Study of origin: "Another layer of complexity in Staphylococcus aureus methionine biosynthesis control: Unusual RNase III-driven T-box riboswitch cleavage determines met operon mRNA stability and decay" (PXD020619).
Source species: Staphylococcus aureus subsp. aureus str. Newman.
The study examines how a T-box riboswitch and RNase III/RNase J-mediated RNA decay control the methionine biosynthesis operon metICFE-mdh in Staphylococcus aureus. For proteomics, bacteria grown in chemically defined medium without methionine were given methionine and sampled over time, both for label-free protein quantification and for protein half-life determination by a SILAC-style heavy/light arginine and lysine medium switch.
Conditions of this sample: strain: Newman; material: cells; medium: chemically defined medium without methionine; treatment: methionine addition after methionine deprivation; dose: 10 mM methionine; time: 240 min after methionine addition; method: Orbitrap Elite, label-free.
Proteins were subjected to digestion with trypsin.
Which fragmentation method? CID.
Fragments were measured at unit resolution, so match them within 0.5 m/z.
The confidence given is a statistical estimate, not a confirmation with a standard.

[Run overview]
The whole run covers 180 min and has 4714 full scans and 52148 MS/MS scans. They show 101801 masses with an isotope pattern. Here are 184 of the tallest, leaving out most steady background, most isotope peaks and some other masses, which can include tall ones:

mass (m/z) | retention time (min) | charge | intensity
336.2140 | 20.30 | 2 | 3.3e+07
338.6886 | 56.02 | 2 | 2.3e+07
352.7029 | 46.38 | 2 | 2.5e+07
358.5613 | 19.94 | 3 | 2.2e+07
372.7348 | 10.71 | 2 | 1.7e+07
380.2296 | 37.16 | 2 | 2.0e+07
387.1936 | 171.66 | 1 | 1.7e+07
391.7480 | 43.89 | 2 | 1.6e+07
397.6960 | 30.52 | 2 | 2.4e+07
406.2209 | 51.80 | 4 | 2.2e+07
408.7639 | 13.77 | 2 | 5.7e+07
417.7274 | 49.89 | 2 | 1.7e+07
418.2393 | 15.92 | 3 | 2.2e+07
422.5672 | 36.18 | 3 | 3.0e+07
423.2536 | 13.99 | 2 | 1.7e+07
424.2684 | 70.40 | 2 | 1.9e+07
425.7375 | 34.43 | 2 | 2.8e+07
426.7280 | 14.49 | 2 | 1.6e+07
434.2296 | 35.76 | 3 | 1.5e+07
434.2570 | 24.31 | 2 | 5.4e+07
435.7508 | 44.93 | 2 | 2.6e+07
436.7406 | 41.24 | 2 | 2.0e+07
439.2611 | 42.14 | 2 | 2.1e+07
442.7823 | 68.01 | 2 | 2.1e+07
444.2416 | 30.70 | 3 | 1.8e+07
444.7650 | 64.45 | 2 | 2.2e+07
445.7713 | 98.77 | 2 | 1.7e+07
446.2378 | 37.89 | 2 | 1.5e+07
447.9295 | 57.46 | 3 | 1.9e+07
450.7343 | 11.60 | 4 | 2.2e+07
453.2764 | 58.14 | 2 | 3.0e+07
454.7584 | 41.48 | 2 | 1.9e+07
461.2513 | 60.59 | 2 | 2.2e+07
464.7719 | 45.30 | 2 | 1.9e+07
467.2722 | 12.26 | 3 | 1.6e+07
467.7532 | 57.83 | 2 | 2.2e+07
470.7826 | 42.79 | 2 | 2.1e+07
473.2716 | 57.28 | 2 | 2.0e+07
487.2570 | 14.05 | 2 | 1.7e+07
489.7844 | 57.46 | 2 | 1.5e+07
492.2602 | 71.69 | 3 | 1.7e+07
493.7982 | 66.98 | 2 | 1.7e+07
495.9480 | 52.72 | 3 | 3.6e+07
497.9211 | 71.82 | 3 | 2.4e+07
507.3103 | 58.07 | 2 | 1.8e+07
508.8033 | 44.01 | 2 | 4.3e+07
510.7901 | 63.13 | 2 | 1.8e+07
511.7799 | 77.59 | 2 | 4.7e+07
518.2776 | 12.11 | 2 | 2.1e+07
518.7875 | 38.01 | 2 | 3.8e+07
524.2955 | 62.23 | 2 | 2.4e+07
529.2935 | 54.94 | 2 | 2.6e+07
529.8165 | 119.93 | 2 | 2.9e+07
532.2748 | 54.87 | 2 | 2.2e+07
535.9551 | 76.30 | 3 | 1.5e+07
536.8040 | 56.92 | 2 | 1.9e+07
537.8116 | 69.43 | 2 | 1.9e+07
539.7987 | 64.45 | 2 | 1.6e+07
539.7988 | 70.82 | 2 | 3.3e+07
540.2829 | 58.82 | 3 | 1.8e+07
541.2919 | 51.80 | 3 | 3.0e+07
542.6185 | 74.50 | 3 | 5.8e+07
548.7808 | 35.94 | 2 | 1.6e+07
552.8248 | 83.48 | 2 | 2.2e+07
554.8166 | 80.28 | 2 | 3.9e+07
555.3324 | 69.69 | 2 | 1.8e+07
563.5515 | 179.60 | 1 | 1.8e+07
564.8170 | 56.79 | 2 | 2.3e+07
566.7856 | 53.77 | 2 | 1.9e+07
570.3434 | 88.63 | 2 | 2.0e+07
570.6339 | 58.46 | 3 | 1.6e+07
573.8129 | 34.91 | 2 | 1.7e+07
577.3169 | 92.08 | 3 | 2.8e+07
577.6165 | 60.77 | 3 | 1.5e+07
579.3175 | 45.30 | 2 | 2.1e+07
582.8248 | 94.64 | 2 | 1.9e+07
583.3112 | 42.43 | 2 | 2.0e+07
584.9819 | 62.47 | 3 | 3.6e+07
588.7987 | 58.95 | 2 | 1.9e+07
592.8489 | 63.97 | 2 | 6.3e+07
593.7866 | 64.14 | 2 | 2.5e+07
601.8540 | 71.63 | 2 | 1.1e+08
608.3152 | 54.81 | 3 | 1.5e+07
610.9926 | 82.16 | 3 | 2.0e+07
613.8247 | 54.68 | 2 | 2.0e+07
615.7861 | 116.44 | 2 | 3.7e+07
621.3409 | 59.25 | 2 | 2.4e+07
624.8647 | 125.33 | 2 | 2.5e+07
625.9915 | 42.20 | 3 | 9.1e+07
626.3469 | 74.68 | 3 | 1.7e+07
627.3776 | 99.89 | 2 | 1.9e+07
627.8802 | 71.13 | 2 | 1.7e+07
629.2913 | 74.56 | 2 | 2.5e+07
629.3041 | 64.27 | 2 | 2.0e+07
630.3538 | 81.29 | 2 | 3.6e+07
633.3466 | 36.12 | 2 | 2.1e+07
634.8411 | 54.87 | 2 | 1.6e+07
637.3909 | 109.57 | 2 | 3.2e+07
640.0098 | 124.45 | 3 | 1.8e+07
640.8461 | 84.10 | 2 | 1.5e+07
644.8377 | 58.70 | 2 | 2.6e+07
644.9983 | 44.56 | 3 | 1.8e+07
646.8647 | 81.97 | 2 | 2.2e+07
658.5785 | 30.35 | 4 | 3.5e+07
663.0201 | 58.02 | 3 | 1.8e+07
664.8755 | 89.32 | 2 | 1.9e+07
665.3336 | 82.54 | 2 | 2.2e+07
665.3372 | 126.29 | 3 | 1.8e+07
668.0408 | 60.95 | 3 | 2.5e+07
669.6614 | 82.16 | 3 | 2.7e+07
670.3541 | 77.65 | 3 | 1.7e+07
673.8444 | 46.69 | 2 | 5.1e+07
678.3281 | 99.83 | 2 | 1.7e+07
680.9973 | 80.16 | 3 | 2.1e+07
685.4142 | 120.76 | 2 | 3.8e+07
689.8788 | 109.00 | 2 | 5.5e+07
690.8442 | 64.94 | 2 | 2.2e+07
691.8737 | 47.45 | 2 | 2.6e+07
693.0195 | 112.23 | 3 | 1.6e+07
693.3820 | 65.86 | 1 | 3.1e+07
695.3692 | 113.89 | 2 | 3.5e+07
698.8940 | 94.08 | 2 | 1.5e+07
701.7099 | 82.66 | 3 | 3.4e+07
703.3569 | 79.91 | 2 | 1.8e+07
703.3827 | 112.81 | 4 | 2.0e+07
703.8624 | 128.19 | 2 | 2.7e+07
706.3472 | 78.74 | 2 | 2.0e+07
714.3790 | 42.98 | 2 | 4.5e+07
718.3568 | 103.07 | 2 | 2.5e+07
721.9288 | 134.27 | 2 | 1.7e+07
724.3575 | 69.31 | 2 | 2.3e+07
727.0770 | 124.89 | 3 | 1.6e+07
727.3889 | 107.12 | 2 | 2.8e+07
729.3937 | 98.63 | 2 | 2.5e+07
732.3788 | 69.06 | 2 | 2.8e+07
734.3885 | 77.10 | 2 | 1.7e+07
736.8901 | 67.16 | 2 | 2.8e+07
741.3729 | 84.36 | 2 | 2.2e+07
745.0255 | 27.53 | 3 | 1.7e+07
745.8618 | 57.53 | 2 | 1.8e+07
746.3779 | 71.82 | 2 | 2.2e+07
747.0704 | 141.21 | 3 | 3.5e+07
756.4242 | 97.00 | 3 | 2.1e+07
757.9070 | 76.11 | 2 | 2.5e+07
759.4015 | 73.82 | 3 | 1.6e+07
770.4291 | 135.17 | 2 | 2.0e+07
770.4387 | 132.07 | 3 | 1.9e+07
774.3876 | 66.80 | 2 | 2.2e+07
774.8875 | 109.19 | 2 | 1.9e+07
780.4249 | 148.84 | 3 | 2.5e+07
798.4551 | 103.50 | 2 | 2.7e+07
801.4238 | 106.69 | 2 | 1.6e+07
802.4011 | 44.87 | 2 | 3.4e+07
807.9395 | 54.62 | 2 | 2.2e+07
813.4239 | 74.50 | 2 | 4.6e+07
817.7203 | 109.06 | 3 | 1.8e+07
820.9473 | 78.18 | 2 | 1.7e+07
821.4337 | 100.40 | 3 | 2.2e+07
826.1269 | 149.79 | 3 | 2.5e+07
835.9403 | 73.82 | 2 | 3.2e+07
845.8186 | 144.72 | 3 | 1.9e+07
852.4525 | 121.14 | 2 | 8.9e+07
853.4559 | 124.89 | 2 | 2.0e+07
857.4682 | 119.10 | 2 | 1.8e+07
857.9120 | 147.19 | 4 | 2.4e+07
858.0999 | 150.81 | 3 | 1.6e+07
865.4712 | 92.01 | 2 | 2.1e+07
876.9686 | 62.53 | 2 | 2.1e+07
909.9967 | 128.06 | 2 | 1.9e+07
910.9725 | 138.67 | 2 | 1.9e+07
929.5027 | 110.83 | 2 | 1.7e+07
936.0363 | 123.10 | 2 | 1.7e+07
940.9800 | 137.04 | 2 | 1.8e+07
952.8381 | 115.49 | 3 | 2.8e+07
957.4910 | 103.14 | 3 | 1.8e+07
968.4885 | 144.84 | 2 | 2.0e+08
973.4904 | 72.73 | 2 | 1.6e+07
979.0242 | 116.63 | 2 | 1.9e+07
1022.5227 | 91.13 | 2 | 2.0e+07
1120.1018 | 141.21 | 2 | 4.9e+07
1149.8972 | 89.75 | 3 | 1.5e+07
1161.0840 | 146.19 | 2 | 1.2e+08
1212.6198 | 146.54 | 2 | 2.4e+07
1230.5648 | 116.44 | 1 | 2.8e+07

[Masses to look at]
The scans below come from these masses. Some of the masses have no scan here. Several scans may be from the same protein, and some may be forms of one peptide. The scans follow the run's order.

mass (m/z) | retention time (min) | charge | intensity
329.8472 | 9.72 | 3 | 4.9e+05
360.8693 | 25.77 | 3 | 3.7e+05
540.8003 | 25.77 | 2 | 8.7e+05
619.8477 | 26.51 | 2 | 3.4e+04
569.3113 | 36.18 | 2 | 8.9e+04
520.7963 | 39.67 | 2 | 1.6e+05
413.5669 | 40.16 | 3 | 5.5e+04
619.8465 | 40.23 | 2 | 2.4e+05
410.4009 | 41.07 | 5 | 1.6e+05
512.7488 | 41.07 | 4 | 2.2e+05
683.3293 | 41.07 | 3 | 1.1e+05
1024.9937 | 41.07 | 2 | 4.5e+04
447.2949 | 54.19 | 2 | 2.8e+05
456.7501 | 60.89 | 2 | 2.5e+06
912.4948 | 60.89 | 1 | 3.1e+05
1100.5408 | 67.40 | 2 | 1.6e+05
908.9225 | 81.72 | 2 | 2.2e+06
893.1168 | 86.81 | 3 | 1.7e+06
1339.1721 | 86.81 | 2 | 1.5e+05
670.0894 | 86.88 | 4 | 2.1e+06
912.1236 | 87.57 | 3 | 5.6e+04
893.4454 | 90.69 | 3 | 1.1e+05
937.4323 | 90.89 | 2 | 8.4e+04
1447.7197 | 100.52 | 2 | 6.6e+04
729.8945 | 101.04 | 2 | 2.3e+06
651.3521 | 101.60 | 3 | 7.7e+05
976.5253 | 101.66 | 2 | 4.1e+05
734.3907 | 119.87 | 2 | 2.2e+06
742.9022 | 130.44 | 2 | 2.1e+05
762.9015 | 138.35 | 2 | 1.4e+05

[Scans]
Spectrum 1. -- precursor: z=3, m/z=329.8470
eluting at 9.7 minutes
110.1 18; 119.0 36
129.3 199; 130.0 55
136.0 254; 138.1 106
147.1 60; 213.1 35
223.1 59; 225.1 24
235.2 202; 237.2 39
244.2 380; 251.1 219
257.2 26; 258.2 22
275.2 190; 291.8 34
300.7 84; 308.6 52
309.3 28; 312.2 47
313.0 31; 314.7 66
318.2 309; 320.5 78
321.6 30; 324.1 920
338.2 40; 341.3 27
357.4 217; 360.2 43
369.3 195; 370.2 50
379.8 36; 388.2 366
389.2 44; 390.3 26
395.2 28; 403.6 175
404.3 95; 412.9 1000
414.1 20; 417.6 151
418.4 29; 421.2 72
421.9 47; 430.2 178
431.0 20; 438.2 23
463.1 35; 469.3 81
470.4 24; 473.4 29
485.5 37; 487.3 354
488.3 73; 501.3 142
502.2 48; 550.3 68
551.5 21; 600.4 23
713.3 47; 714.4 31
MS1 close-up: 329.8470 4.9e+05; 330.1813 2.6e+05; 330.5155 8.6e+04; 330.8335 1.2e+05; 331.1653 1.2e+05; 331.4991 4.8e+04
Best match: YSHIPDKK [confident, 99%]
Interpreted peaks: {"Imm-H": 110.1, "Imm-Y": 136.0, "y2^2": 138.1, "y1": 147.1, "y4-18^2": 235.2, "y4^2": 244.2, "b2": 251.1, "y2-18": 257.2, "y2": 275.2, "y5^2": 300.7, "prec-18^3": 324.1, "b6^2": 357.4, "y6^2": 369.3, "b3": 388.2, "b3+i": 389.2, "y7^2": 412.9, "y4-18": 469.3, "y4-18+i": 470.4, "y4": 487.3, "y4+i": 488.3, "b4": 501.3, "b4+i": 502.2, "y5": 600.4, "b6": 713.3}

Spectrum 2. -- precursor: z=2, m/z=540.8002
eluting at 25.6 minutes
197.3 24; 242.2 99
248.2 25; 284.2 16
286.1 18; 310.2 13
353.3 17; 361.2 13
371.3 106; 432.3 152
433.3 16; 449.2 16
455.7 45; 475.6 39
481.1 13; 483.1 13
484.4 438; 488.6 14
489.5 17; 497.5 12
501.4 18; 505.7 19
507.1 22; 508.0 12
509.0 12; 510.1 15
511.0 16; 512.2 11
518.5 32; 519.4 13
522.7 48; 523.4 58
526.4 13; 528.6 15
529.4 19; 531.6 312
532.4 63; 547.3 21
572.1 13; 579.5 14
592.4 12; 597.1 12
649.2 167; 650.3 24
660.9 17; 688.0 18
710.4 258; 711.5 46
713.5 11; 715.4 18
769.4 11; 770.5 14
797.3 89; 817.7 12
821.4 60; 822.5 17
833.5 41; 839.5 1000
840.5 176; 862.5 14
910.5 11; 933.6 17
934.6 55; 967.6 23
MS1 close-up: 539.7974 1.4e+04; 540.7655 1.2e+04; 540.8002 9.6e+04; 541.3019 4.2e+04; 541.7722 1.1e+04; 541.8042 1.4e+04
Best match: IKEYDALTK [confident, 99%]
Interpreted peaks: {"b2": 242.2, "y2": 248.2, "b3": 371.3, "y4": 432.3, "y4+i": 433.3, "y8^2": 484.4, "prec-18^2": 531.6, "y5": 547.3, "b5": 649.2, "b5+i": 650.3, "y6": 710.4, "y6+i": 711.5, "y7-18": 821.4, "y7-18+i": 822.5, "b7": 833.5, "y7": 839.5, "y7+i": 840.5, "b8": 934.6, "y8": 967.6}

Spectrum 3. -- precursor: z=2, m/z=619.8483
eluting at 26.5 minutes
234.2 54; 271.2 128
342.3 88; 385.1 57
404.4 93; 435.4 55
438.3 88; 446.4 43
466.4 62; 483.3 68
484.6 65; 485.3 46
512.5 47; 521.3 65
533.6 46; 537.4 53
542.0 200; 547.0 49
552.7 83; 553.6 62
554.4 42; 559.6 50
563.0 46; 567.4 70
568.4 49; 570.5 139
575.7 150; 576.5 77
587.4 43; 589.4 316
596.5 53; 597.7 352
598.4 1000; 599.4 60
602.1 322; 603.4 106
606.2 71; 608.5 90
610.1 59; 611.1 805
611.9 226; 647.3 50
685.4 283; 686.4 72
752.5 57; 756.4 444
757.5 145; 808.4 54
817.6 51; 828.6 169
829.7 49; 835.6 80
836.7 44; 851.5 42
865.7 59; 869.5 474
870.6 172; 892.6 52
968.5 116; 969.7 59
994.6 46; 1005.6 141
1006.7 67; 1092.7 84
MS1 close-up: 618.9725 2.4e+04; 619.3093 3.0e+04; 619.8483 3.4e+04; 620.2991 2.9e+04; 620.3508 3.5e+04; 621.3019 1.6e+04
Best match: VGNVLASH(cam)GLSK [probable, 90%]
Interpreted peaks: {"y2": 234.2, "b3": 271.2, "a4": 342.3, "y4": 404.4, "y8^2": 435.4, "b5-17": 466.4, "b5": 483.3, "b6-17": 537.4, "y10^2": 542.0, "b6": 554.4, "y11^2": 570.5, "y5": 598.4, "y5+i": 599.4, "prec-18^2": 611.1, "y6": 685.4, "y6+i": 686.4, "y7": 756.4, "y7+i": 757.5, "b8-18": 817.6, "b8": 835.6, "b8+i": 836.7, "y8-18": 851.5, "y8": 869.5, "y8+i": 870.6, "b9": 892.6, "y9": 968.5, "y9+i": 969.7, "b10": 1005.6, "b10+i": 1006.7, "b11": 1092.7}

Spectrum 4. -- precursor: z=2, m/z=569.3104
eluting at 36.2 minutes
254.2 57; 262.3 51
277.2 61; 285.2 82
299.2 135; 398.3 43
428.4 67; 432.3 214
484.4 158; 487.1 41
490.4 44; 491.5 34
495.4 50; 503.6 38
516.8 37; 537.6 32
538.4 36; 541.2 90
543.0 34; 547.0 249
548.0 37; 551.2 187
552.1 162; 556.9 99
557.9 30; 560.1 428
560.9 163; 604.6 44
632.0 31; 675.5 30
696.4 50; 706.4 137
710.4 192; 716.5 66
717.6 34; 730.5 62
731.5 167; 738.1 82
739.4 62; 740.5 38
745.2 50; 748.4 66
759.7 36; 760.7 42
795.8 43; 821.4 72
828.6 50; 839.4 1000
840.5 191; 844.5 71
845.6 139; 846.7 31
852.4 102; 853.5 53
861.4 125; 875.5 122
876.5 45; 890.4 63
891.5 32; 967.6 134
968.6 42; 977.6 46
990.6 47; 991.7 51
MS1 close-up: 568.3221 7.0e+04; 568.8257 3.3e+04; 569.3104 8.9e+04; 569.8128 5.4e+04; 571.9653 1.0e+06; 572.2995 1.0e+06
Against scan 2, the neutral mass is about 57.02 Da heavier. Shared peaks include that scan's y4, y6, y7, y8 and y8^2. Shifted by that mass: scan 2's b2 to 299.2, b3 to 428.4, b5 to 706.4, b7 to 890.4, b8 to 991.7.
Best match: (cam)-IKEYDALTK [likely, 80%] / none of these [unlikely, 20%]
Interpreted peaks: {"b2": 299.2, "b3": 428.4, "y4": 432.3, "y8^2": 484.4, "prec-18^2": 560.1, "b5": 706.4, "y6": 710.4, "y7-18": 821.4, "y7": 839.4, "y7+i": 840.5, "b7": 890.4, "b7+i": 891.5, "y8": 967.6, "y8+i": 968.6, "b8": 991.7}

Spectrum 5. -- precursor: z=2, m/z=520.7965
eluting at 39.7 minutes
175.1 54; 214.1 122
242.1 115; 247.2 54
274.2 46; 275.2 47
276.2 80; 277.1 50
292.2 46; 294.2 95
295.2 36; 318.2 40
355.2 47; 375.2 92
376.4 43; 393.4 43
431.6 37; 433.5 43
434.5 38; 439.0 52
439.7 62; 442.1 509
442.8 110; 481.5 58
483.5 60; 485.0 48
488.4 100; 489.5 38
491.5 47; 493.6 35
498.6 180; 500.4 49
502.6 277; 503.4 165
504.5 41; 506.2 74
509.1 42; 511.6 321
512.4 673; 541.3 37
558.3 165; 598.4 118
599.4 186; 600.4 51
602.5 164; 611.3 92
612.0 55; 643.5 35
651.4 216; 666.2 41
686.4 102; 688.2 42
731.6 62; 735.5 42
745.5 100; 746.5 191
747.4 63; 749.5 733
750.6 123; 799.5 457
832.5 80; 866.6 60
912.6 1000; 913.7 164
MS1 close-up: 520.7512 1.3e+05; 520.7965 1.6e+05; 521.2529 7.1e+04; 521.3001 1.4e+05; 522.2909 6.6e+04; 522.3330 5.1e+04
Best match: KYFNLTVR [confident, 99%]
Interpreted peaks: {"y1": 175.1, "b2-17": 275.2, "b2": 292.2, "y3": 375.2, "y4": 488.4, "y4+i": 489.5, "prec-18^2": 511.6, "y5": 602.5, "y6-18": 731.6, "y6": 749.5, "y6+i": 750.6, "b7": 866.6, "y7": 912.6, "y7+i": 913.7}

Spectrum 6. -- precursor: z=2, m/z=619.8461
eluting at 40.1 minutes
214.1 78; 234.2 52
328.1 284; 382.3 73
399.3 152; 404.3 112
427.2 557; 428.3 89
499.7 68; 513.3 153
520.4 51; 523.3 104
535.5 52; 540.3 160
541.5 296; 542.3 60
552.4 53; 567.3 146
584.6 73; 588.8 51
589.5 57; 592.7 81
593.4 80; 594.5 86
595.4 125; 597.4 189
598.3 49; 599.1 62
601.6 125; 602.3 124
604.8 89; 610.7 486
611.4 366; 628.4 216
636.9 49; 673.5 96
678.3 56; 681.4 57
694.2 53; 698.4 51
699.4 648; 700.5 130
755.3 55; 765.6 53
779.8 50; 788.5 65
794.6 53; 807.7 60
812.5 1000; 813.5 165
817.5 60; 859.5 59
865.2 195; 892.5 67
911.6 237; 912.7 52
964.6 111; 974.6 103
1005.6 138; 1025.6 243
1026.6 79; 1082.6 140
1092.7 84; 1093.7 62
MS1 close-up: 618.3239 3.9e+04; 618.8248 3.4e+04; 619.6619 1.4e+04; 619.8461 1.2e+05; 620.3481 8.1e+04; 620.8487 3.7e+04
The same precursor as scan 3, but 14 min later. A modification may sit on another residue here, which would move the fragments between the two sites. The peaks in common include scan 3's b9, b10, b11, y2 and y4.
Best match: (cam)-VGNVLASHGLSK [probable, 90%]
Interpreted peaks: {"b2": 214.1, "y2": 234.2, "b3": 328.1, "a4": 399.3, "y4": 404.3, "b4": 427.2, "b4+i": 428.3, "y10^2": 513.3, "b5-17": 523.3, "b5": 540.3, "b6-18": 593.4, "prec-18^2": 610.7, "y6": 628.4, "b7": 698.4, "y7": 699.4, "y7+i": 700.5, "y8-18": 794.6, "y8": 812.5, "y8+i": 813.5, "b8-18": 817.5, "b9": 892.5, "y9": 911.6, "y9+i": 912.7, "b10": 1005.6, "y10": 1025.6, "y10+i": 1026.6, "y11": 1082.6, "b11": 1092.7, "b11+i": 1093.7}

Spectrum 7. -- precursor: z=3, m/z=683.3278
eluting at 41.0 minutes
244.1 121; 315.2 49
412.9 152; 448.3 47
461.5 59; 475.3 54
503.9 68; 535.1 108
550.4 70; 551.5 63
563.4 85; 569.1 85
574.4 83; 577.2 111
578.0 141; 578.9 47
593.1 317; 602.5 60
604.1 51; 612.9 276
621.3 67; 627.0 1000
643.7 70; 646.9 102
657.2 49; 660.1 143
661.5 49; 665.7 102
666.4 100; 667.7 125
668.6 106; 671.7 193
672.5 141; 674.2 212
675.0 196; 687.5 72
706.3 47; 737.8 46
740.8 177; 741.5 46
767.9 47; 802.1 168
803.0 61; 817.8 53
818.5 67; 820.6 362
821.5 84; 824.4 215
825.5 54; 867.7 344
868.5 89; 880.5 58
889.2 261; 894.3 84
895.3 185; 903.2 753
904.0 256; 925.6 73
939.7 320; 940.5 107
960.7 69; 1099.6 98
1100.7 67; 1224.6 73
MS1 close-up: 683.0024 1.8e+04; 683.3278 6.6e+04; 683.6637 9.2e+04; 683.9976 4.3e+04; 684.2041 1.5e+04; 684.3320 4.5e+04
Best match: AVTHC(cam)HGWGFAHLQMAPK [confident, 99%]
Interpreted peaks: {"y2": 244.1, "y3": 315.2, "y7^2": 412.9, "b8^2": 475.3, "b9^2": 503.9, "b14^3": 535.1, "y10^2": 550.4, "b5": 569.1, "y5": 574.4, "b10^2": 577.2, "y15^3": 593.1, "b11^2": 612.9, "y16^3": 627.0, "y12^2": 671.7, "y6": 687.5, "b6": 706.3, "b13^2": 737.8, "y13^2": 740.8, "b14^2": 802.1, "y14^2": 820.6, "y7": 824.4, "y7+i": 825.5, "b15^2": 867.7, "y15^2": 889.2, "y8": 895.3, "b16^2": 903.2, "y16^2": 939.7, "y10": 1099.6, "y10+i": 1100.7, "b11": 1224.6}

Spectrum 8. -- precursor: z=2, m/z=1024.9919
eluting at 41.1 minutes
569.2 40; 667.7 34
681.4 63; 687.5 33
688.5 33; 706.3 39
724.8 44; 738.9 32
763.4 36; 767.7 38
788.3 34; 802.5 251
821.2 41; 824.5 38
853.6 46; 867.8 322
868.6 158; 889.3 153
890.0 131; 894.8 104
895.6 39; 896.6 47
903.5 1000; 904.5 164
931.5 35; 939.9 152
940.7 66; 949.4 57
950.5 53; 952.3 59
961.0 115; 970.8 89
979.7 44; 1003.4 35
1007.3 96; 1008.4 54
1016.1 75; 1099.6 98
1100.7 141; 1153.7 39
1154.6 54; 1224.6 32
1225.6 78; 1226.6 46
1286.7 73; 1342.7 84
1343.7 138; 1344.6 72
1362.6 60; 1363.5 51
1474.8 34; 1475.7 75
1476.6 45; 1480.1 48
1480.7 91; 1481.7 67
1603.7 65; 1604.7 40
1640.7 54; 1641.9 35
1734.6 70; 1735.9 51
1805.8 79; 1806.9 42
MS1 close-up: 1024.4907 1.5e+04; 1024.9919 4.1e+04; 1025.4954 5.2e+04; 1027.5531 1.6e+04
Relative to scan 7, the neutral mass is about 1.01 Da heavier. The peaks in common include scan 7's b5, b6, b11, b14^2, b15^2, b16^2, y15^2 and y16^2.
Best match: AVTHC(cam)HGWGFAHLQ(deam)MAPK [probable, 90%]
Interpreted peaks: {"b5": 569.2, "y6": 688.5, "b6": 706.3, "b7": 763.4, "b14^2": 802.5, "b15^2": 867.8, "y15^2": 889.3, "y8": 896.6, "b16^2": 903.5, "y16^2": 939.9, "b8": 949.4, "prec-18^2": 1016.1, "y10": 1100.7, "b11": 1224.6, "y11": 1286.7, "y12": 1343.7, "y12+i": 1344.6, "b13": 1474.8, "y13": 1480.7, "y13+i": 1481.7, "b14": 1603.7, "b14+i": 1604.7, "y14": 1640.7, "y14+i": 1641.9, "b16": 1805.8, "b16+i": 1806.9}

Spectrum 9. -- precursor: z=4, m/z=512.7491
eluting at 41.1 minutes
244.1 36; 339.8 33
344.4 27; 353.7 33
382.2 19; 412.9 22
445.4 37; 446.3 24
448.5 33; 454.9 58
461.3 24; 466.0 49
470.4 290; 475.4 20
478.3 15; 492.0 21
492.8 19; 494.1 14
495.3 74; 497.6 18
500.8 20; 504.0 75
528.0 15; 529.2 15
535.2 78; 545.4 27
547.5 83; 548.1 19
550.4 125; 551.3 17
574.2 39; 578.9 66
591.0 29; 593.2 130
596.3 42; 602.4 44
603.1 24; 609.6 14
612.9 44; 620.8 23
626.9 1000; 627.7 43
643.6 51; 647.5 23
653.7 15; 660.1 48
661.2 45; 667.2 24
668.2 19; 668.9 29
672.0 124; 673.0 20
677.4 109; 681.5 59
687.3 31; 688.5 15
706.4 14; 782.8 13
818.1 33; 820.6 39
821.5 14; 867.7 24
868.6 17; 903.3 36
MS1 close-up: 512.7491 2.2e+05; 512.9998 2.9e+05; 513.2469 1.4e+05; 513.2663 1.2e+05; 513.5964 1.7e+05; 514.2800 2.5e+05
The same neutral mass as scan 7, at another charge and at about the same time. The peaks in common include scan 7's b11^2, y5, y6, y10^2, y12^2, y14^2, y15^3 and y16^3.
Best match: AVTHC(cam)HGWGFAHLQMAPK [confident, 99%]
Interpreted peaks: {"y14^3": 547.5, "y10^2": 550.4, "y5": 574.2, "y15^3": 593.2, "b11^2": 612.9, "y16^3": 626.9, "y11^2": 643.6, "y12^2": 672.0, "b12^2": 681.5, "y6": 687.3, "y6+i": 688.5, "y14^2": 820.6}

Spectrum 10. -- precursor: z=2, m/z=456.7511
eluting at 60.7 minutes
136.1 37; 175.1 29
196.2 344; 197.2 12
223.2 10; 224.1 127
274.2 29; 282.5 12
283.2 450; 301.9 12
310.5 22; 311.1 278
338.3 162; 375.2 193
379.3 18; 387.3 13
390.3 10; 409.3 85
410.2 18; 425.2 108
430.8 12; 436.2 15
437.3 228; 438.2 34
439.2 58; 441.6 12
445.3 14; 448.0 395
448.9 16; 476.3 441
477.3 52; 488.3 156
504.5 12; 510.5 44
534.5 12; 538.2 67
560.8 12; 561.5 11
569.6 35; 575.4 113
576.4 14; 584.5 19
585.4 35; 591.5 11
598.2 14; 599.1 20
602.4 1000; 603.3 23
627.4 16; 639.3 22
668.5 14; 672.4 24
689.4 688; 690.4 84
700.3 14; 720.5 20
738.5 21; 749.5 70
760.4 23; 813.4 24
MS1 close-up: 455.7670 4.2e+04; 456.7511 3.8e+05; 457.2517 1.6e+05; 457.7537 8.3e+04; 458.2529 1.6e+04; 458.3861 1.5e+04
Relative to scan 5, the neutral mass is about 128.09 Da lighter. The peaks in common include scan 5's y1, y3, y4, y5 and y6. Shifted by that mass: that scan's b7 to 738.5 (b6 here).
Best match: YFNLTVR [confident, 99%]
Interpreted peaks: {"y1": 175.1, "y2": 274.2, "a2": 283.2, "b2": 311.1, "y3": 375.2, "b3": 425.2, "prec-18^2": 448.0, "y4": 488.3, "b4": 538.2, "y5-17": 585.4, "y5": 602.4, "y5+i": 603.3, "b5": 639.3, "b6-18": 720.5, "b6": 738.5, "y6": 749.5}

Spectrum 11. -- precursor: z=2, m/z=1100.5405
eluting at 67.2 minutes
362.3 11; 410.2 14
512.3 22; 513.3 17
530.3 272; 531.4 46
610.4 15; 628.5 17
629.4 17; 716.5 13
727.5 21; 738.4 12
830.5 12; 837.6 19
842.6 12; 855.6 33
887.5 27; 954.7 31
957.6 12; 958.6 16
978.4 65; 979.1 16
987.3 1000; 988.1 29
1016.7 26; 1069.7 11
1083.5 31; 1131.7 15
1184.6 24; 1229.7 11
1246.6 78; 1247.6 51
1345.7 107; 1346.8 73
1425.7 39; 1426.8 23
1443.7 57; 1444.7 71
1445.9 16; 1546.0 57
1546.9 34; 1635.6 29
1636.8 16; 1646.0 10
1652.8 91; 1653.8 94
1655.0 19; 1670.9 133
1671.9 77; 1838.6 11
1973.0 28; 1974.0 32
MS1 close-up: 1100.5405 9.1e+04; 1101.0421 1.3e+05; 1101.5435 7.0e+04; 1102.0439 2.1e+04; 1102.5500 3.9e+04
Best match: (cam)-GIPGSSVTVVDDEGNSVPANTK [likely, 70%] / none of these [unlikely, 30%]
Interpreted peaks: {"y3": 362.3, "y5-18": 512.3, "y5": 530.3, "y5+i": 531.4, "y6": 629.4, "y7": 716.5, "b8-18": 738.4, "y8": 830.5, "b9": 855.6, "y9": 887.5, "b10": 954.7, "y20^2": 987.3, "y10": 1016.7, "b11": 1069.7, "b12": 1184.6, "y12": 1246.6, "y12+i": 1247.6, "y13": 1345.7, "y13+i": 1346.8, "y14": 1444.7, "y14+i": 1445.9, "y15": 1546.0, "y15+i": 1546.9, "b17-18": 1652.8, "b17": 1670.9, "b17+i": 1671.9, "y20": 1973.0, "y20+i": 1974.0}

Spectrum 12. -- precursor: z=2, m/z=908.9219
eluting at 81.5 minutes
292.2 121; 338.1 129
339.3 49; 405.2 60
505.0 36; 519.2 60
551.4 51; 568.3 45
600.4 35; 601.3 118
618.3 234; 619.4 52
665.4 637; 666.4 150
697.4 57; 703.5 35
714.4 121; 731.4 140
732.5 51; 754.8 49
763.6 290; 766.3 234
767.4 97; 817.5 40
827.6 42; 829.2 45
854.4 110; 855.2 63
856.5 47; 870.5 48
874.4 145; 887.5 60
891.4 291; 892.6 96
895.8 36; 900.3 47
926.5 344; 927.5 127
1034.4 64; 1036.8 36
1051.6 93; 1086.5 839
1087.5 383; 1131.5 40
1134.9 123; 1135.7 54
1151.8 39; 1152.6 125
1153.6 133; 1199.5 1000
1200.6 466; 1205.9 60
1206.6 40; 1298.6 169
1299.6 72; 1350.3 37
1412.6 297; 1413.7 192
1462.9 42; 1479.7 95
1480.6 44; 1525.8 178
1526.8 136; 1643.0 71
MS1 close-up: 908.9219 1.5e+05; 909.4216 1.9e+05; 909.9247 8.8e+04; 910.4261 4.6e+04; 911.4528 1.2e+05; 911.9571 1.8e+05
Best match: YQINVLC(cam)C(cam)TPTEYR [confident, 99%]
Interpreted peaks: {"b2": 292.2, "y2": 338.1, "b3": 405.2, "b4": 519.2, "y4-17": 551.4, "y4": 568.3, "b5-17": 601.3, "b5": 618.3, "b5+i": 619.4, "y5": 665.4, "y5+i": 666.4, "a6": 703.5, "b6-17": 714.4, "b6": 731.4, "b6+i": 732.5, "y12^2": 763.6, "y6": 766.3, "y6+i": 767.4, "y13^2": 827.6, "b7-17": 874.4, "b7": 891.4, "b7+i": 892.6, "y7": 926.5, "y7+i": 927.5, "b8": 1051.6, "y8": 1086.5, "y8+i": 1087.5, "b9": 1152.6, "y9": 1199.5, "y9+i": 1200.6, "y10": 1298.6, "y10+i": 1299.6, "y11": 1412.6, "y11+i": 1413.7, "b12": 1479.7, "b12+i": 1480.6, "y12": 1525.8, "y12+i": 1526.8}

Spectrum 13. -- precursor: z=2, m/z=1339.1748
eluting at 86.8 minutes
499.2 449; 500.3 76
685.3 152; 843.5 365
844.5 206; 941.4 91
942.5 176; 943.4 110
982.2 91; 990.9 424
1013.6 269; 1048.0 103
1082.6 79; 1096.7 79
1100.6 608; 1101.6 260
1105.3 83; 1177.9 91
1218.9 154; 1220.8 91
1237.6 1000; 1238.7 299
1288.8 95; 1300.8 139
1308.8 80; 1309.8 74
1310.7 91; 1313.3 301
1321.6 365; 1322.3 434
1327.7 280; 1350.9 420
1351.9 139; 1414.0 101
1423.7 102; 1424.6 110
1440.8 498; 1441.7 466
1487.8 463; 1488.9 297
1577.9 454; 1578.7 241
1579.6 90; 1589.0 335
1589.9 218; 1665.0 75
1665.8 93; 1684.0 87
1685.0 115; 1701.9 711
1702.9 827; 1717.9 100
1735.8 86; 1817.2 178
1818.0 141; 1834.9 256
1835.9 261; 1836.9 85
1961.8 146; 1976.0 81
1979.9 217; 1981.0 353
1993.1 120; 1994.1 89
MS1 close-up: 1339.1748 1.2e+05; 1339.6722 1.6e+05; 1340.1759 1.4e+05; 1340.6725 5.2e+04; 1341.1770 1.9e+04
Best match: LQNLNDYDLTHLHSAVSAGEPLNR [confident, 99%]
Interpreted peaks: {"y4": 499.2, "y4+i": 500.3, "y6": 685.3, "y8": 843.5, "y9": 942.5, "y9+i": 943.4, "y18^2": 990.9, "y10": 1013.6, "y19^2": 1048.0, "y11-18": 1082.6, "y11": 1100.6, "y11+i": 1101.6, "y20^2": 1105.3, "y22^2": 1218.9, "y12": 1237.6, "y12+i": 1238.7, "b11-17": 1310.7, "b11": 1327.7, "y13": 1350.9, "y13+i": 1351.9, "b12-17": 1423.7, "b12-17+i": 1424.6, "b12": 1440.8, "b12+i": 1441.7, "y14": 1487.8, "y14+i": 1488.9, "b13": 1577.9, "b13+i": 1578.7, "y15": 1589.0, "y15+i": 1589.9, "b14": 1665.0, "y16-18": 1684.0, "y16-17": 1685.0, "y16": 1701.9, "y16+i": 1702.9, "b15-18": 1717.9, "b15": 1735.8, "b16-17": 1818.0, "b16": 1834.9, "b16+i": 1835.9, "b18-17": 1976.0, "b18": 1993.1, "b18+i": 1994.1}

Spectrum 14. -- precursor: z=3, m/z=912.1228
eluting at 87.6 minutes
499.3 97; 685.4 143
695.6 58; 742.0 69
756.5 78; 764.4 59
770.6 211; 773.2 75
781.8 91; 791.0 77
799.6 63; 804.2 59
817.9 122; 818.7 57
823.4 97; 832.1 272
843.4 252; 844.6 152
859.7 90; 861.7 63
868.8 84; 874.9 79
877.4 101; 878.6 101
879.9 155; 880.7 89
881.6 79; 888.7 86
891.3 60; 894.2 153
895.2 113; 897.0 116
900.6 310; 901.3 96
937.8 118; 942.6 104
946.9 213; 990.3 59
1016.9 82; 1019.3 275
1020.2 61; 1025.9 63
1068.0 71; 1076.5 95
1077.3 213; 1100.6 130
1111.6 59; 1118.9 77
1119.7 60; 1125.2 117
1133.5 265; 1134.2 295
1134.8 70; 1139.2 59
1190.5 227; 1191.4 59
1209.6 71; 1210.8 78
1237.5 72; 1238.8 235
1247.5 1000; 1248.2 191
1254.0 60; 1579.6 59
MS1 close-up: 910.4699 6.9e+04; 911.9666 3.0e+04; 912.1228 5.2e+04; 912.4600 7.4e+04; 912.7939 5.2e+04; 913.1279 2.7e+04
Compared with scan 13, this peptide measures about 57.01 Da heavier. Shared peaks include that scan's y4, y6, y9 and y11. Shifted by that mass, divided by the ion's charge: that scan's y18^2 to 1019.3, y19^2 to 1076.5, y20^2 to 1133.5, y22^2 to 1247.5.
Best match: LQNLNDYDLTH(cam)LHSAVSAGEPLNR [possible, 60%] / LQNLNDYDLTHLH(cam)SAVSAGEPLNR [unlikely, 15%] / none of these [unlikely, 25%]
The site of the modification is ambiguous.
Interpreted peaks, taking the likeliest candidate: {"y4": 499.3, "y6": 685.4, "y7": 756.5, "y14^2": 773.2, "b13^2": 817.9, "y15^2": 823.4, "y22^3": 832.1, "y8 or b7-18": 843.4, "b14^2": 861.7, "y16^2": 879.9, "b15^2": 897.0, "y17^2 or b16-18^2": 937.8, "y9": 942.6, "b16^2": 946.9, "b17^2": 990.3, "y18^2": 1019.3, "b18^2": 1025.9, "y19^2": 1076.5, "y11": 1100.6, "y20^2": 1133.5, "y21^2": 1190.5, "y22^2": 1247.5}

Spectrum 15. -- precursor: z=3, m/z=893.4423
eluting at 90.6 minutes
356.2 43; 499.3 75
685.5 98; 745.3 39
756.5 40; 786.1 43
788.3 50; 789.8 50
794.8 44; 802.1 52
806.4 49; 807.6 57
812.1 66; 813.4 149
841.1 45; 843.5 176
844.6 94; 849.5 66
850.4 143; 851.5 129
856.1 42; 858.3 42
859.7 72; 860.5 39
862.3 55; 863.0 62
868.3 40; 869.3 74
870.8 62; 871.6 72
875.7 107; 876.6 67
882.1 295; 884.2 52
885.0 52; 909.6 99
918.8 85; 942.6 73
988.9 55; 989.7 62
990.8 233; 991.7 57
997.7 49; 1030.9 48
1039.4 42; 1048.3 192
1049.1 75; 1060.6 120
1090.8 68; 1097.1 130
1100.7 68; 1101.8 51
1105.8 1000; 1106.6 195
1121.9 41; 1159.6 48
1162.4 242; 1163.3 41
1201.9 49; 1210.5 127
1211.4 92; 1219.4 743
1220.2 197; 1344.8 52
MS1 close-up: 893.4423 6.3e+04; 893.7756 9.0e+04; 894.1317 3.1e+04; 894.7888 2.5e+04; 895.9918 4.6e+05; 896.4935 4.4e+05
Compared with scan 13, the neutral mass is about 0.97 Da heavier. Recurring here: that scan's y4, y6, y8, y9, y11, y18^2, y19^2 and y20^2.
Best match: LQNLN(deam)DYDLTHLHSAVSAGEPLNR [probable, 85%] / none of these [unlikely, 15%]
Interpreted peaks: {"b3": 356.2, "y4": 499.3, "y6": 685.5, "y7": 756.5, "y22^3": 813.4, "y8": 843.5, "y8+i": 844.6, "b7": 862.3, "b16^2": 918.8, "y9": 942.6, "y18^2": 990.8, "b18^2": 997.7, "y19^2": 1048.3, "y11": 1100.7, "y11+i": 1101.8, "y20^2": 1105.8, "y21^2": 1162.4, "y22^2": 1219.4}

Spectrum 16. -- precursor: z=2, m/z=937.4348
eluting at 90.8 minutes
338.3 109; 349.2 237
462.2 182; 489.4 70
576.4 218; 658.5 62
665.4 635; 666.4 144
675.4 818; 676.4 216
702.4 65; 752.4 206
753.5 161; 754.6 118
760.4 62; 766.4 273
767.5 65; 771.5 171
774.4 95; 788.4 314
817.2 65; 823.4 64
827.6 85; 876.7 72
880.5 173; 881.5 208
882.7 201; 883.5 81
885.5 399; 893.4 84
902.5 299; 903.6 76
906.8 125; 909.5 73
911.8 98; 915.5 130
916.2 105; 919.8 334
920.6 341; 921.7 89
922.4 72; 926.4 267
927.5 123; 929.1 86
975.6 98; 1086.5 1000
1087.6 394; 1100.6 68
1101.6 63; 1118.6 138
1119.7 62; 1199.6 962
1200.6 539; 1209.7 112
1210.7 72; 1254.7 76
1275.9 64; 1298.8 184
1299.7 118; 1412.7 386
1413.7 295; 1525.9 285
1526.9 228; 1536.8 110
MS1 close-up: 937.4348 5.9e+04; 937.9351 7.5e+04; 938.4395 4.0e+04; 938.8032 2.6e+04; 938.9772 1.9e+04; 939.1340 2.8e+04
Relative to scan 12, the neutral mass is about 57.03 Da heavier. The peaks in common include that scan's y6, y7, y8, y9, y10, y11, y12 and y13^2. Shifted by that mass: that scan's b2 to 349.2, b3 to 462.2, b4 to 576.4, b5 to 675.4, b6 to 788.4.
Best match: (cam)-YQINVLC(cam)C(cam)TPTEYR [probable, 85%] / none of these [unlikely, 15%]
Interpreted peaks: {"y2": 338.3, "b2": 349.2, "b3": 462.2, "b4": 576.4, "b5-17": 658.5, "y5": 665.4, "y5+i": 666.4, "b5": 675.4, "b5+i": 676.4, "a6": 760.4, "y6": 766.4, "y6+i": 767.5, "b6-17": 771.5, "b6": 788.4, "y13^2": 827.6, "y7-17": 909.5, "a7": 920.6, "y7": 926.4, "y7+i": 927.5, "y8": 1086.5, "y8+i": 1087.6, "y9": 1199.6, "y9+i": 1200.6, "b9": 1209.7, "b9+i": 1210.7, "y10": 1298.8, "y10+i": 1299.7, "y11": 1412.7, "y11+i": 1413.7, "y12": 1525.9, "y12+i": 1526.9, "b12": 1536.8}

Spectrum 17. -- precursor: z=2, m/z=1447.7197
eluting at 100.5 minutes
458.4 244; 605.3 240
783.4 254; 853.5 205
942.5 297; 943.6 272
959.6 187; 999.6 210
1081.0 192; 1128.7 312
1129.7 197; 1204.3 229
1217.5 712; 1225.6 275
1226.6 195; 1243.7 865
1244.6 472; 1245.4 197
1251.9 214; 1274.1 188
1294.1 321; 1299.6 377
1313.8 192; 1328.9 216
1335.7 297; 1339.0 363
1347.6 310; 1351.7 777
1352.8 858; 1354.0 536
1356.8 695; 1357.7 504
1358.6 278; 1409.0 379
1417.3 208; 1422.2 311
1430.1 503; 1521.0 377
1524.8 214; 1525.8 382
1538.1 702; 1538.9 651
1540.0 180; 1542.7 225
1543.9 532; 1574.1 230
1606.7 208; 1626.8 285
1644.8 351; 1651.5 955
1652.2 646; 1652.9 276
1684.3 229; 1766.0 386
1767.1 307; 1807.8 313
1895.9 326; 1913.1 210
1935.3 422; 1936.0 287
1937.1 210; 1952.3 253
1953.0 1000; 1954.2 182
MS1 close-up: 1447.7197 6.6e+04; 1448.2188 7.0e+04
Best match: AILYHNTEGEDISVTYQ(deam)QLIEQSNK [likely, 70%] / AILYHN(deam)TEGEDISVTYQQLIEQSNK [unlikely, 5%] / AILYHNTEGEDISVTYQQLIEQSN(deam)K [unlikely, 5%] / none of these [unlikely, 20%]
Interpreted peaks, taking the likeliest candidate: {"y4-18": 458.4, "y5": 605.3, "b8": 942.5, "y8": 959.6, "b9": 999.6, "b10": 1128.7, "b10+i": 1129.7, "y21^2": 1217.5, "b11-18": 1225.6, "b11": 1243.7, "b11+i": 1244.6, "y10": 1251.9, "y22^2": 1299.6, "y11-17": 1335.7, "y11": 1352.8, "b12": 1356.8, "b12+i": 1357.7, "b14-18": 1524.8, "b14": 1542.7, "b15-17": 1626.8, "y14": 1652.2, "y16": 1895.9, "y17": 1953.0, "y17+i": 1954.2}

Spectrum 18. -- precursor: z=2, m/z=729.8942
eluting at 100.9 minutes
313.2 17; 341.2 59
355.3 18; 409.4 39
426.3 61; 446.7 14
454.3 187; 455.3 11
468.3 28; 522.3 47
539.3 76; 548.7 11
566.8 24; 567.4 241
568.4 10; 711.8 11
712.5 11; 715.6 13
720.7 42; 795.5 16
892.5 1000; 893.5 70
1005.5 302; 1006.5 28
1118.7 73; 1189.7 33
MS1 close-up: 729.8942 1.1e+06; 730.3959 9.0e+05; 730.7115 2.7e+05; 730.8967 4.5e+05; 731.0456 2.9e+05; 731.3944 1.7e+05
Best match: LGVAIIPC(cam)SEMLR [confident, 99%]
Interpreted peaks: {"b4": 341.2, "a5": 426.3, "b5": 454.3, "b5+i": 455.3, "b6": 567.4, "b6+i": 568.4, "y7": 892.5, "y8": 1005.5, "y8+i": 1006.5, "y9": 1118.7, "y10": 1189.7}

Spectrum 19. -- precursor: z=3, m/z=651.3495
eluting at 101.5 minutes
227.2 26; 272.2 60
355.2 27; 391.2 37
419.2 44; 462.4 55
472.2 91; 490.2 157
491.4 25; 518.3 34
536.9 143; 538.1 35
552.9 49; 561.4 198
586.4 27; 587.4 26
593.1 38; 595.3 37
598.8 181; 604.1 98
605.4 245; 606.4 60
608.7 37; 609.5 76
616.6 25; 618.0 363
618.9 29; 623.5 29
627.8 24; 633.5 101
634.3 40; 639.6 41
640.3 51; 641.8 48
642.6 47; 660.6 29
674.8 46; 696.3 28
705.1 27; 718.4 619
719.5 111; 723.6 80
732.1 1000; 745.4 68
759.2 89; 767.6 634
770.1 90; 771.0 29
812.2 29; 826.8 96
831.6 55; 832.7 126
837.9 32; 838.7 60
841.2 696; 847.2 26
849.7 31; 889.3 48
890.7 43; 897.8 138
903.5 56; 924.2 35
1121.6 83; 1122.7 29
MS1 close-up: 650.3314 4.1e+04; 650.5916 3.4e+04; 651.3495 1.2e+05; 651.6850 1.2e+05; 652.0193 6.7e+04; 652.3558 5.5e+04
Best match: SALFAPEKYNIISEIEK [confident, 99%]
Interpreted peaks: {"b3": 272.2, "a4": 391.2, "b4": 419.2, "b5-18": 472.2, "b5": 490.2, "b5+i": 491.4, "y4": 518.3, "b10^2": 561.4, "y15^3": 598.8, "y5": 605.4, "y5+i": 606.4, "b11^2": 618.0, "y6": 718.4, "y6+i": 719.5, "y12^2": 732.1, "y13^2": 767.6, "y7": 831.6, "y14^2": 841.2, "y15^2": 897.8, "b16^2": 903.5, "b10": 1121.6, "b10+i": 1122.7}

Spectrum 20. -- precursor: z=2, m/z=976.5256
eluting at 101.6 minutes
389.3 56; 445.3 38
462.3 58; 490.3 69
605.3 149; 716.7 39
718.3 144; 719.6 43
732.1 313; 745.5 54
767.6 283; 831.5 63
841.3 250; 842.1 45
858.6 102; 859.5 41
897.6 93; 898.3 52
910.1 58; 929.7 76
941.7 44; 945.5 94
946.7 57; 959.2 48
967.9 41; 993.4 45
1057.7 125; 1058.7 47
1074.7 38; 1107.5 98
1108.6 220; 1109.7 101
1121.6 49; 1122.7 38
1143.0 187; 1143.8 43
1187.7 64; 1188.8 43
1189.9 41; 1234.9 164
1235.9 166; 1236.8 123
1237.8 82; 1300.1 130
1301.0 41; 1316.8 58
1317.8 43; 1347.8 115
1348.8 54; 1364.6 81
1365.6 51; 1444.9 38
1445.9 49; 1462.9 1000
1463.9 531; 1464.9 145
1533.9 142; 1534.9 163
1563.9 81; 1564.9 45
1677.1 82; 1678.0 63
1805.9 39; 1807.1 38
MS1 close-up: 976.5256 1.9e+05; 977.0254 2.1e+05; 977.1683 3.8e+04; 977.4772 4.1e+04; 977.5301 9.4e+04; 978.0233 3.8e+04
The same neutral mass as scan 19, in a different charge state and at about the same time. Shared peaks include that scan's b10, y5, y6, y7, y12^2, y13^2, y14^2 and y15^2.
Best match: SALFAPEKYNIISEIEK [confident, 99%]
Interpreted peaks: {"y3": 389.3, "a5": 462.3, "b5": 490.3, "y5": 605.3, "y6": 718.3, "y12^2": 732.1, "y13^2": 767.6, "y7": 831.5, "y14^2": 841.3, "y15^2": 897.6, "y8": 945.5, "y8+i": 946.7, "y9": 1108.6, "y9+i": 1109.7, "b10": 1121.6, "b10+i": 1122.7, "b11": 1234.9, "b12": 1347.8, "y12-18": 1444.9, "y12-17": 1445.9, "y12": 1462.9, "y12+i": 1463.9, "y13": 1533.9, "y13+i": 1534.9, "b14": 1563.9, "b14+i": 1564.9, "b15": 1677.1, "b15+i": 1678.0, "b16": 1805.9}

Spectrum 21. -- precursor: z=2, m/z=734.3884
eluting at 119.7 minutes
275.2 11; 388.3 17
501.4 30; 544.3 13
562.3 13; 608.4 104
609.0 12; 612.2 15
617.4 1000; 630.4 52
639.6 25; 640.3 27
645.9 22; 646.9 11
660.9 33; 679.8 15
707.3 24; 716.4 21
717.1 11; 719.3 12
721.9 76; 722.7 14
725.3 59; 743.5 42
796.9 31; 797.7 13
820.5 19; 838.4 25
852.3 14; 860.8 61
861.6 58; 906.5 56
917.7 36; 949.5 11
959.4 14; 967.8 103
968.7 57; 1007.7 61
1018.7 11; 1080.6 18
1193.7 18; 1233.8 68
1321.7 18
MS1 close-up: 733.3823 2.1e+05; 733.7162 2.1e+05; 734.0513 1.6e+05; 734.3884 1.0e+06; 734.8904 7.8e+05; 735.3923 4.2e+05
Best match: FSPETYLELLQK [confident, 99%]
Interpreted peaks: {"y2": 275.2, "y3": 388.3, "y4": 501.4, "y10-18^2": 608.4, "y10^2": 617.4, "y5": 630.4, "y11^2": 660.9, "b6-18": 707.3, "y6": 743.5, "b7": 838.4, "y7": 906.5, "b8": 967.8, "b8+i": 968.7, "y8": 1007.7, "b9": 1080.6, "y10": 1233.8, "b11": 1321.7}

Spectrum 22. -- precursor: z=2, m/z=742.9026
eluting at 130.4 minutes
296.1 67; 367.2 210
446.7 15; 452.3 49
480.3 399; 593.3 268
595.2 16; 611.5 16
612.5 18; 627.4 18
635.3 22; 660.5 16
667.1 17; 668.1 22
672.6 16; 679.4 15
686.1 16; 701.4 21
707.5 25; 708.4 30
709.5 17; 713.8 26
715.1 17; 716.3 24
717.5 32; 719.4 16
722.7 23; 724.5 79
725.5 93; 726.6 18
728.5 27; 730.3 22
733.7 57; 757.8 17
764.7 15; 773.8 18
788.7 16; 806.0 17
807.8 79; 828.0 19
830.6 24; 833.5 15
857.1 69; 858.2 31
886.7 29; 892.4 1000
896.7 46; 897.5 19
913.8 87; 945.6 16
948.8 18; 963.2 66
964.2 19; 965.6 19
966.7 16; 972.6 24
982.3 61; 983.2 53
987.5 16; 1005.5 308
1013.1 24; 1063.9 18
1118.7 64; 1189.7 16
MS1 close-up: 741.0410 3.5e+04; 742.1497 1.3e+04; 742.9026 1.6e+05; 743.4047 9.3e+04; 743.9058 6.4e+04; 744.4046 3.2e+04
Best match: (+26)-LGVAIIPC(cam)SEMLR [possible, 40%] / none of these [possible, 60%]
Interpreted peaks: {"b3": 296.1, "b4": 367.2, "a5": 452.3, "b5": 480.3, "b6": 593.3, "y5": 635.3, "y7": 892.4, "y8": 1005.5, "y9": 1118.7}

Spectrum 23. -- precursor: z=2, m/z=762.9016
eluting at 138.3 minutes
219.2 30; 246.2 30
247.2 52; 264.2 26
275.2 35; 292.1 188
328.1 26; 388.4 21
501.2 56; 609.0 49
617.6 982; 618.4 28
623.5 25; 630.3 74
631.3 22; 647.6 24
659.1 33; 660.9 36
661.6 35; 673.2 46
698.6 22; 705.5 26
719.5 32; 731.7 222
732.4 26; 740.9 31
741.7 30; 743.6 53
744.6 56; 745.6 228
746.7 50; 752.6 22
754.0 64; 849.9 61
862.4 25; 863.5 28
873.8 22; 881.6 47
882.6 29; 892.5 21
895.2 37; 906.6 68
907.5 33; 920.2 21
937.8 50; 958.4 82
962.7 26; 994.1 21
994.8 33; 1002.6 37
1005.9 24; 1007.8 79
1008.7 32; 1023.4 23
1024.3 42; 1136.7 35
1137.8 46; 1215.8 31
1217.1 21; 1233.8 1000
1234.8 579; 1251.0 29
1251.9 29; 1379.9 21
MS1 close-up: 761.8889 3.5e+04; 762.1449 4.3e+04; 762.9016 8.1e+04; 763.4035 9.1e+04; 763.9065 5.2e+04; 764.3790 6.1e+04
Relative to scan 21, this peptide measures about 57.03 Da heavier. The peaks in common include scan 21's y2, y3, y5, y6, y7, y10 and y10^2.
Best match: (cam)-FSPETYLELLQK [probable, 90%]
Interpreted peaks: {"a2": 264.2, "y2": 275.2, "b2": 292.1, "y3": 388.4, "y10^2": 617.6, "y5": 630.3, "y5+i": 631.3, "y6": 743.6, "y7": 906.6, "y7+i": 907.5, "b8": 1024.3, "y9": 1136.7, "y10": 1233.8, "y10+i": 1234.8}

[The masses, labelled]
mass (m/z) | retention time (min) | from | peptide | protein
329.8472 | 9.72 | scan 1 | YSHIPDKK | Putative long chain fatty acid-CoA ligase VraA (A0A0H3KAL4)
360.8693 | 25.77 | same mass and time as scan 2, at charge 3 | IKEYDALTK | Putative long chain fatty acid-CoA ligase VraA (A0A0H3KAL4)
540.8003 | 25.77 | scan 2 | IKEYDALTK | Putative long chain fatty acid-CoA ligase VraA (A0A0H3KAL4)
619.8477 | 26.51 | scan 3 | VGNVLASH(cam)GLSK | Putative long chain fatty acid-CoA ligase VraA (A0A0H3KAL4)
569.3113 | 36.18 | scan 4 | (cam)-IKEYDALTK (uncertain) | Putative long chain fatty acid-CoA ligase VraA (A0A0H3KAL4), if the peptide is right
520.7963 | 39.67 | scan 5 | KYFNLTVR | Putative long chain fatty acid-CoA ligase VraA (A0A0H3KAL4)
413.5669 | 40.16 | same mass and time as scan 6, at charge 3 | (cam)-VGNVLASHGLSK | Putative long chain fatty acid-CoA ligase VraA (A0A0H3KAL4)
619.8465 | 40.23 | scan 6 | (cam)-VGNVLASHGLSK | Putative long chain fatty acid-CoA ligase VraA (A0A0H3KAL4)
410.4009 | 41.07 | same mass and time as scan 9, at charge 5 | AVTHC(cam)HGWGFAHLQMAPK | Putative long chain fatty acid-CoA ligase VraA (A0A0H3KAL4)
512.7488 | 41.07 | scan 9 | AVTHC(cam)HGWGFAHLQMAPK | Putative long chain fatty acid-CoA ligase VraA (A0A0H3KAL4)
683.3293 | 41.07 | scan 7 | AVTHC(cam)HGWGFAHLQMAPK | Putative long chain fatty acid-CoA ligase VraA (A0A0H3KAL4)
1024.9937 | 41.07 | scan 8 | AVTHC(cam)HGWGFAHLQ(deam)MAPK | Putative long chain fatty acid-CoA ligase VraA (A0A0H3KAL4)
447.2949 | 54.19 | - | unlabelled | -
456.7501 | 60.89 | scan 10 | YFNLTVR | Putative long chain fatty acid-CoA ligase VraA (A0A0H3KAL4)
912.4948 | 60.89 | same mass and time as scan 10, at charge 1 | YFNLTVR | Putative long chain fatty acid-CoA ligase VraA (A0A0H3KAL4)
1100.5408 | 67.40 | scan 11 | (cam)-GIPGSSVTVVDDEGNSVPANTK (uncertain) | Putative long chain fatty acid-CoA ligase VraA (A0A0H3KAL4), if the peptide is right
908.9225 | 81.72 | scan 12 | YQINVLC(cam)C(cam)TPTEYR | Putative long chain fatty acid-CoA ligase VraA (A0A0H3KAL4)
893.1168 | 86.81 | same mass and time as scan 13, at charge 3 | LQNLNDYDLTHLHSAVSAGEPLNR | Putative long chain fatty acid-CoA ligase VraA (A0A0H3KAL4)
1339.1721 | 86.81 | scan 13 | LQNLNDYDLTHLHSAVSAGEPLNR | Putative long chain fatty acid-CoA ligase VraA (A0A0H3KAL4)
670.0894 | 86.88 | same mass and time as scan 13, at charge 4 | LQNLNDYDLTHLHSAVSAGEPLNR | Putative long chain fatty acid-CoA ligase VraA (A0A0H3KAL4)
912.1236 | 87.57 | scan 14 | LQNLNDYDLTH(cam)LHSAVSAGEPLNR (uncertain) | Putative long chain fatty acid-CoA ligase VraA (A0A0H3KAL4), if the peptide is right
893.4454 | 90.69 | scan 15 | LQNLN(deam)DYDLTHLHSAVSAGEPLNR | Putative long chain fatty acid-CoA ligase VraA (A0A0H3KAL4)
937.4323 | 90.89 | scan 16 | (cam)-YQINVLC(cam)C(cam)TPTEYR | Putative long chain fatty acid-CoA ligase VraA (A0A0H3KAL4)
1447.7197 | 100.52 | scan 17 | AILYHNTEGEDISVTYQ(deam)QLIEQSNK (uncertain) | Putative long chain fatty acid-CoA ligase VraA (A0A0H3KAL4), if the peptide is right
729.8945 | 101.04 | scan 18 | LGVAIIPC(cam)SEMLR | Putative long chain fatty acid-CoA ligase VraA (A0A0H3KAL4)
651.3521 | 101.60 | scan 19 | SALFAPEKYNIISEIEK | Putative long chain fatty acid-CoA ligase VraA (A0A0H3KAL4)
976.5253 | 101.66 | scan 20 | SALFAPEKYNIISEIEK | Putative long chain fatty acid-CoA ligase VraA (A0A0H3KAL4)
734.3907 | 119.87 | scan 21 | FSPETYLELLQK | Putative long chain fatty acid-CoA ligase VraA (A0A0H3KAL4)
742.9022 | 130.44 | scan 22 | (+26)-LGVAIIPC(cam)SEMLR (only a guess) | Putative long chain fatty acid-CoA ligase VraA (A0A0H3KAL4), if the peptide is right
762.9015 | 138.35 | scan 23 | (cam)-FSPETYLELLQK | Putative long chain fatty acid-CoA ligase VraA (A0A0H3KAL4)

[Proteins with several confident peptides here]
- Scans 1, 2, 3, 5, 6, 7, 8, 9, 10, 12, 13, 15, 16, 18, 19, 20, 21 and 23: 11 peptides of Putative long chain fatty acid-CoA ligase VraA (NWMN_2506, A0A0H3KAL4). These scans cover residues 11-35, 61-72, 96-108, 137-145, 194-211, 255-280, 285-308 and 316-323 of its 539 residues. Scans 4, 11, 14, 17 and 22 may belong here too.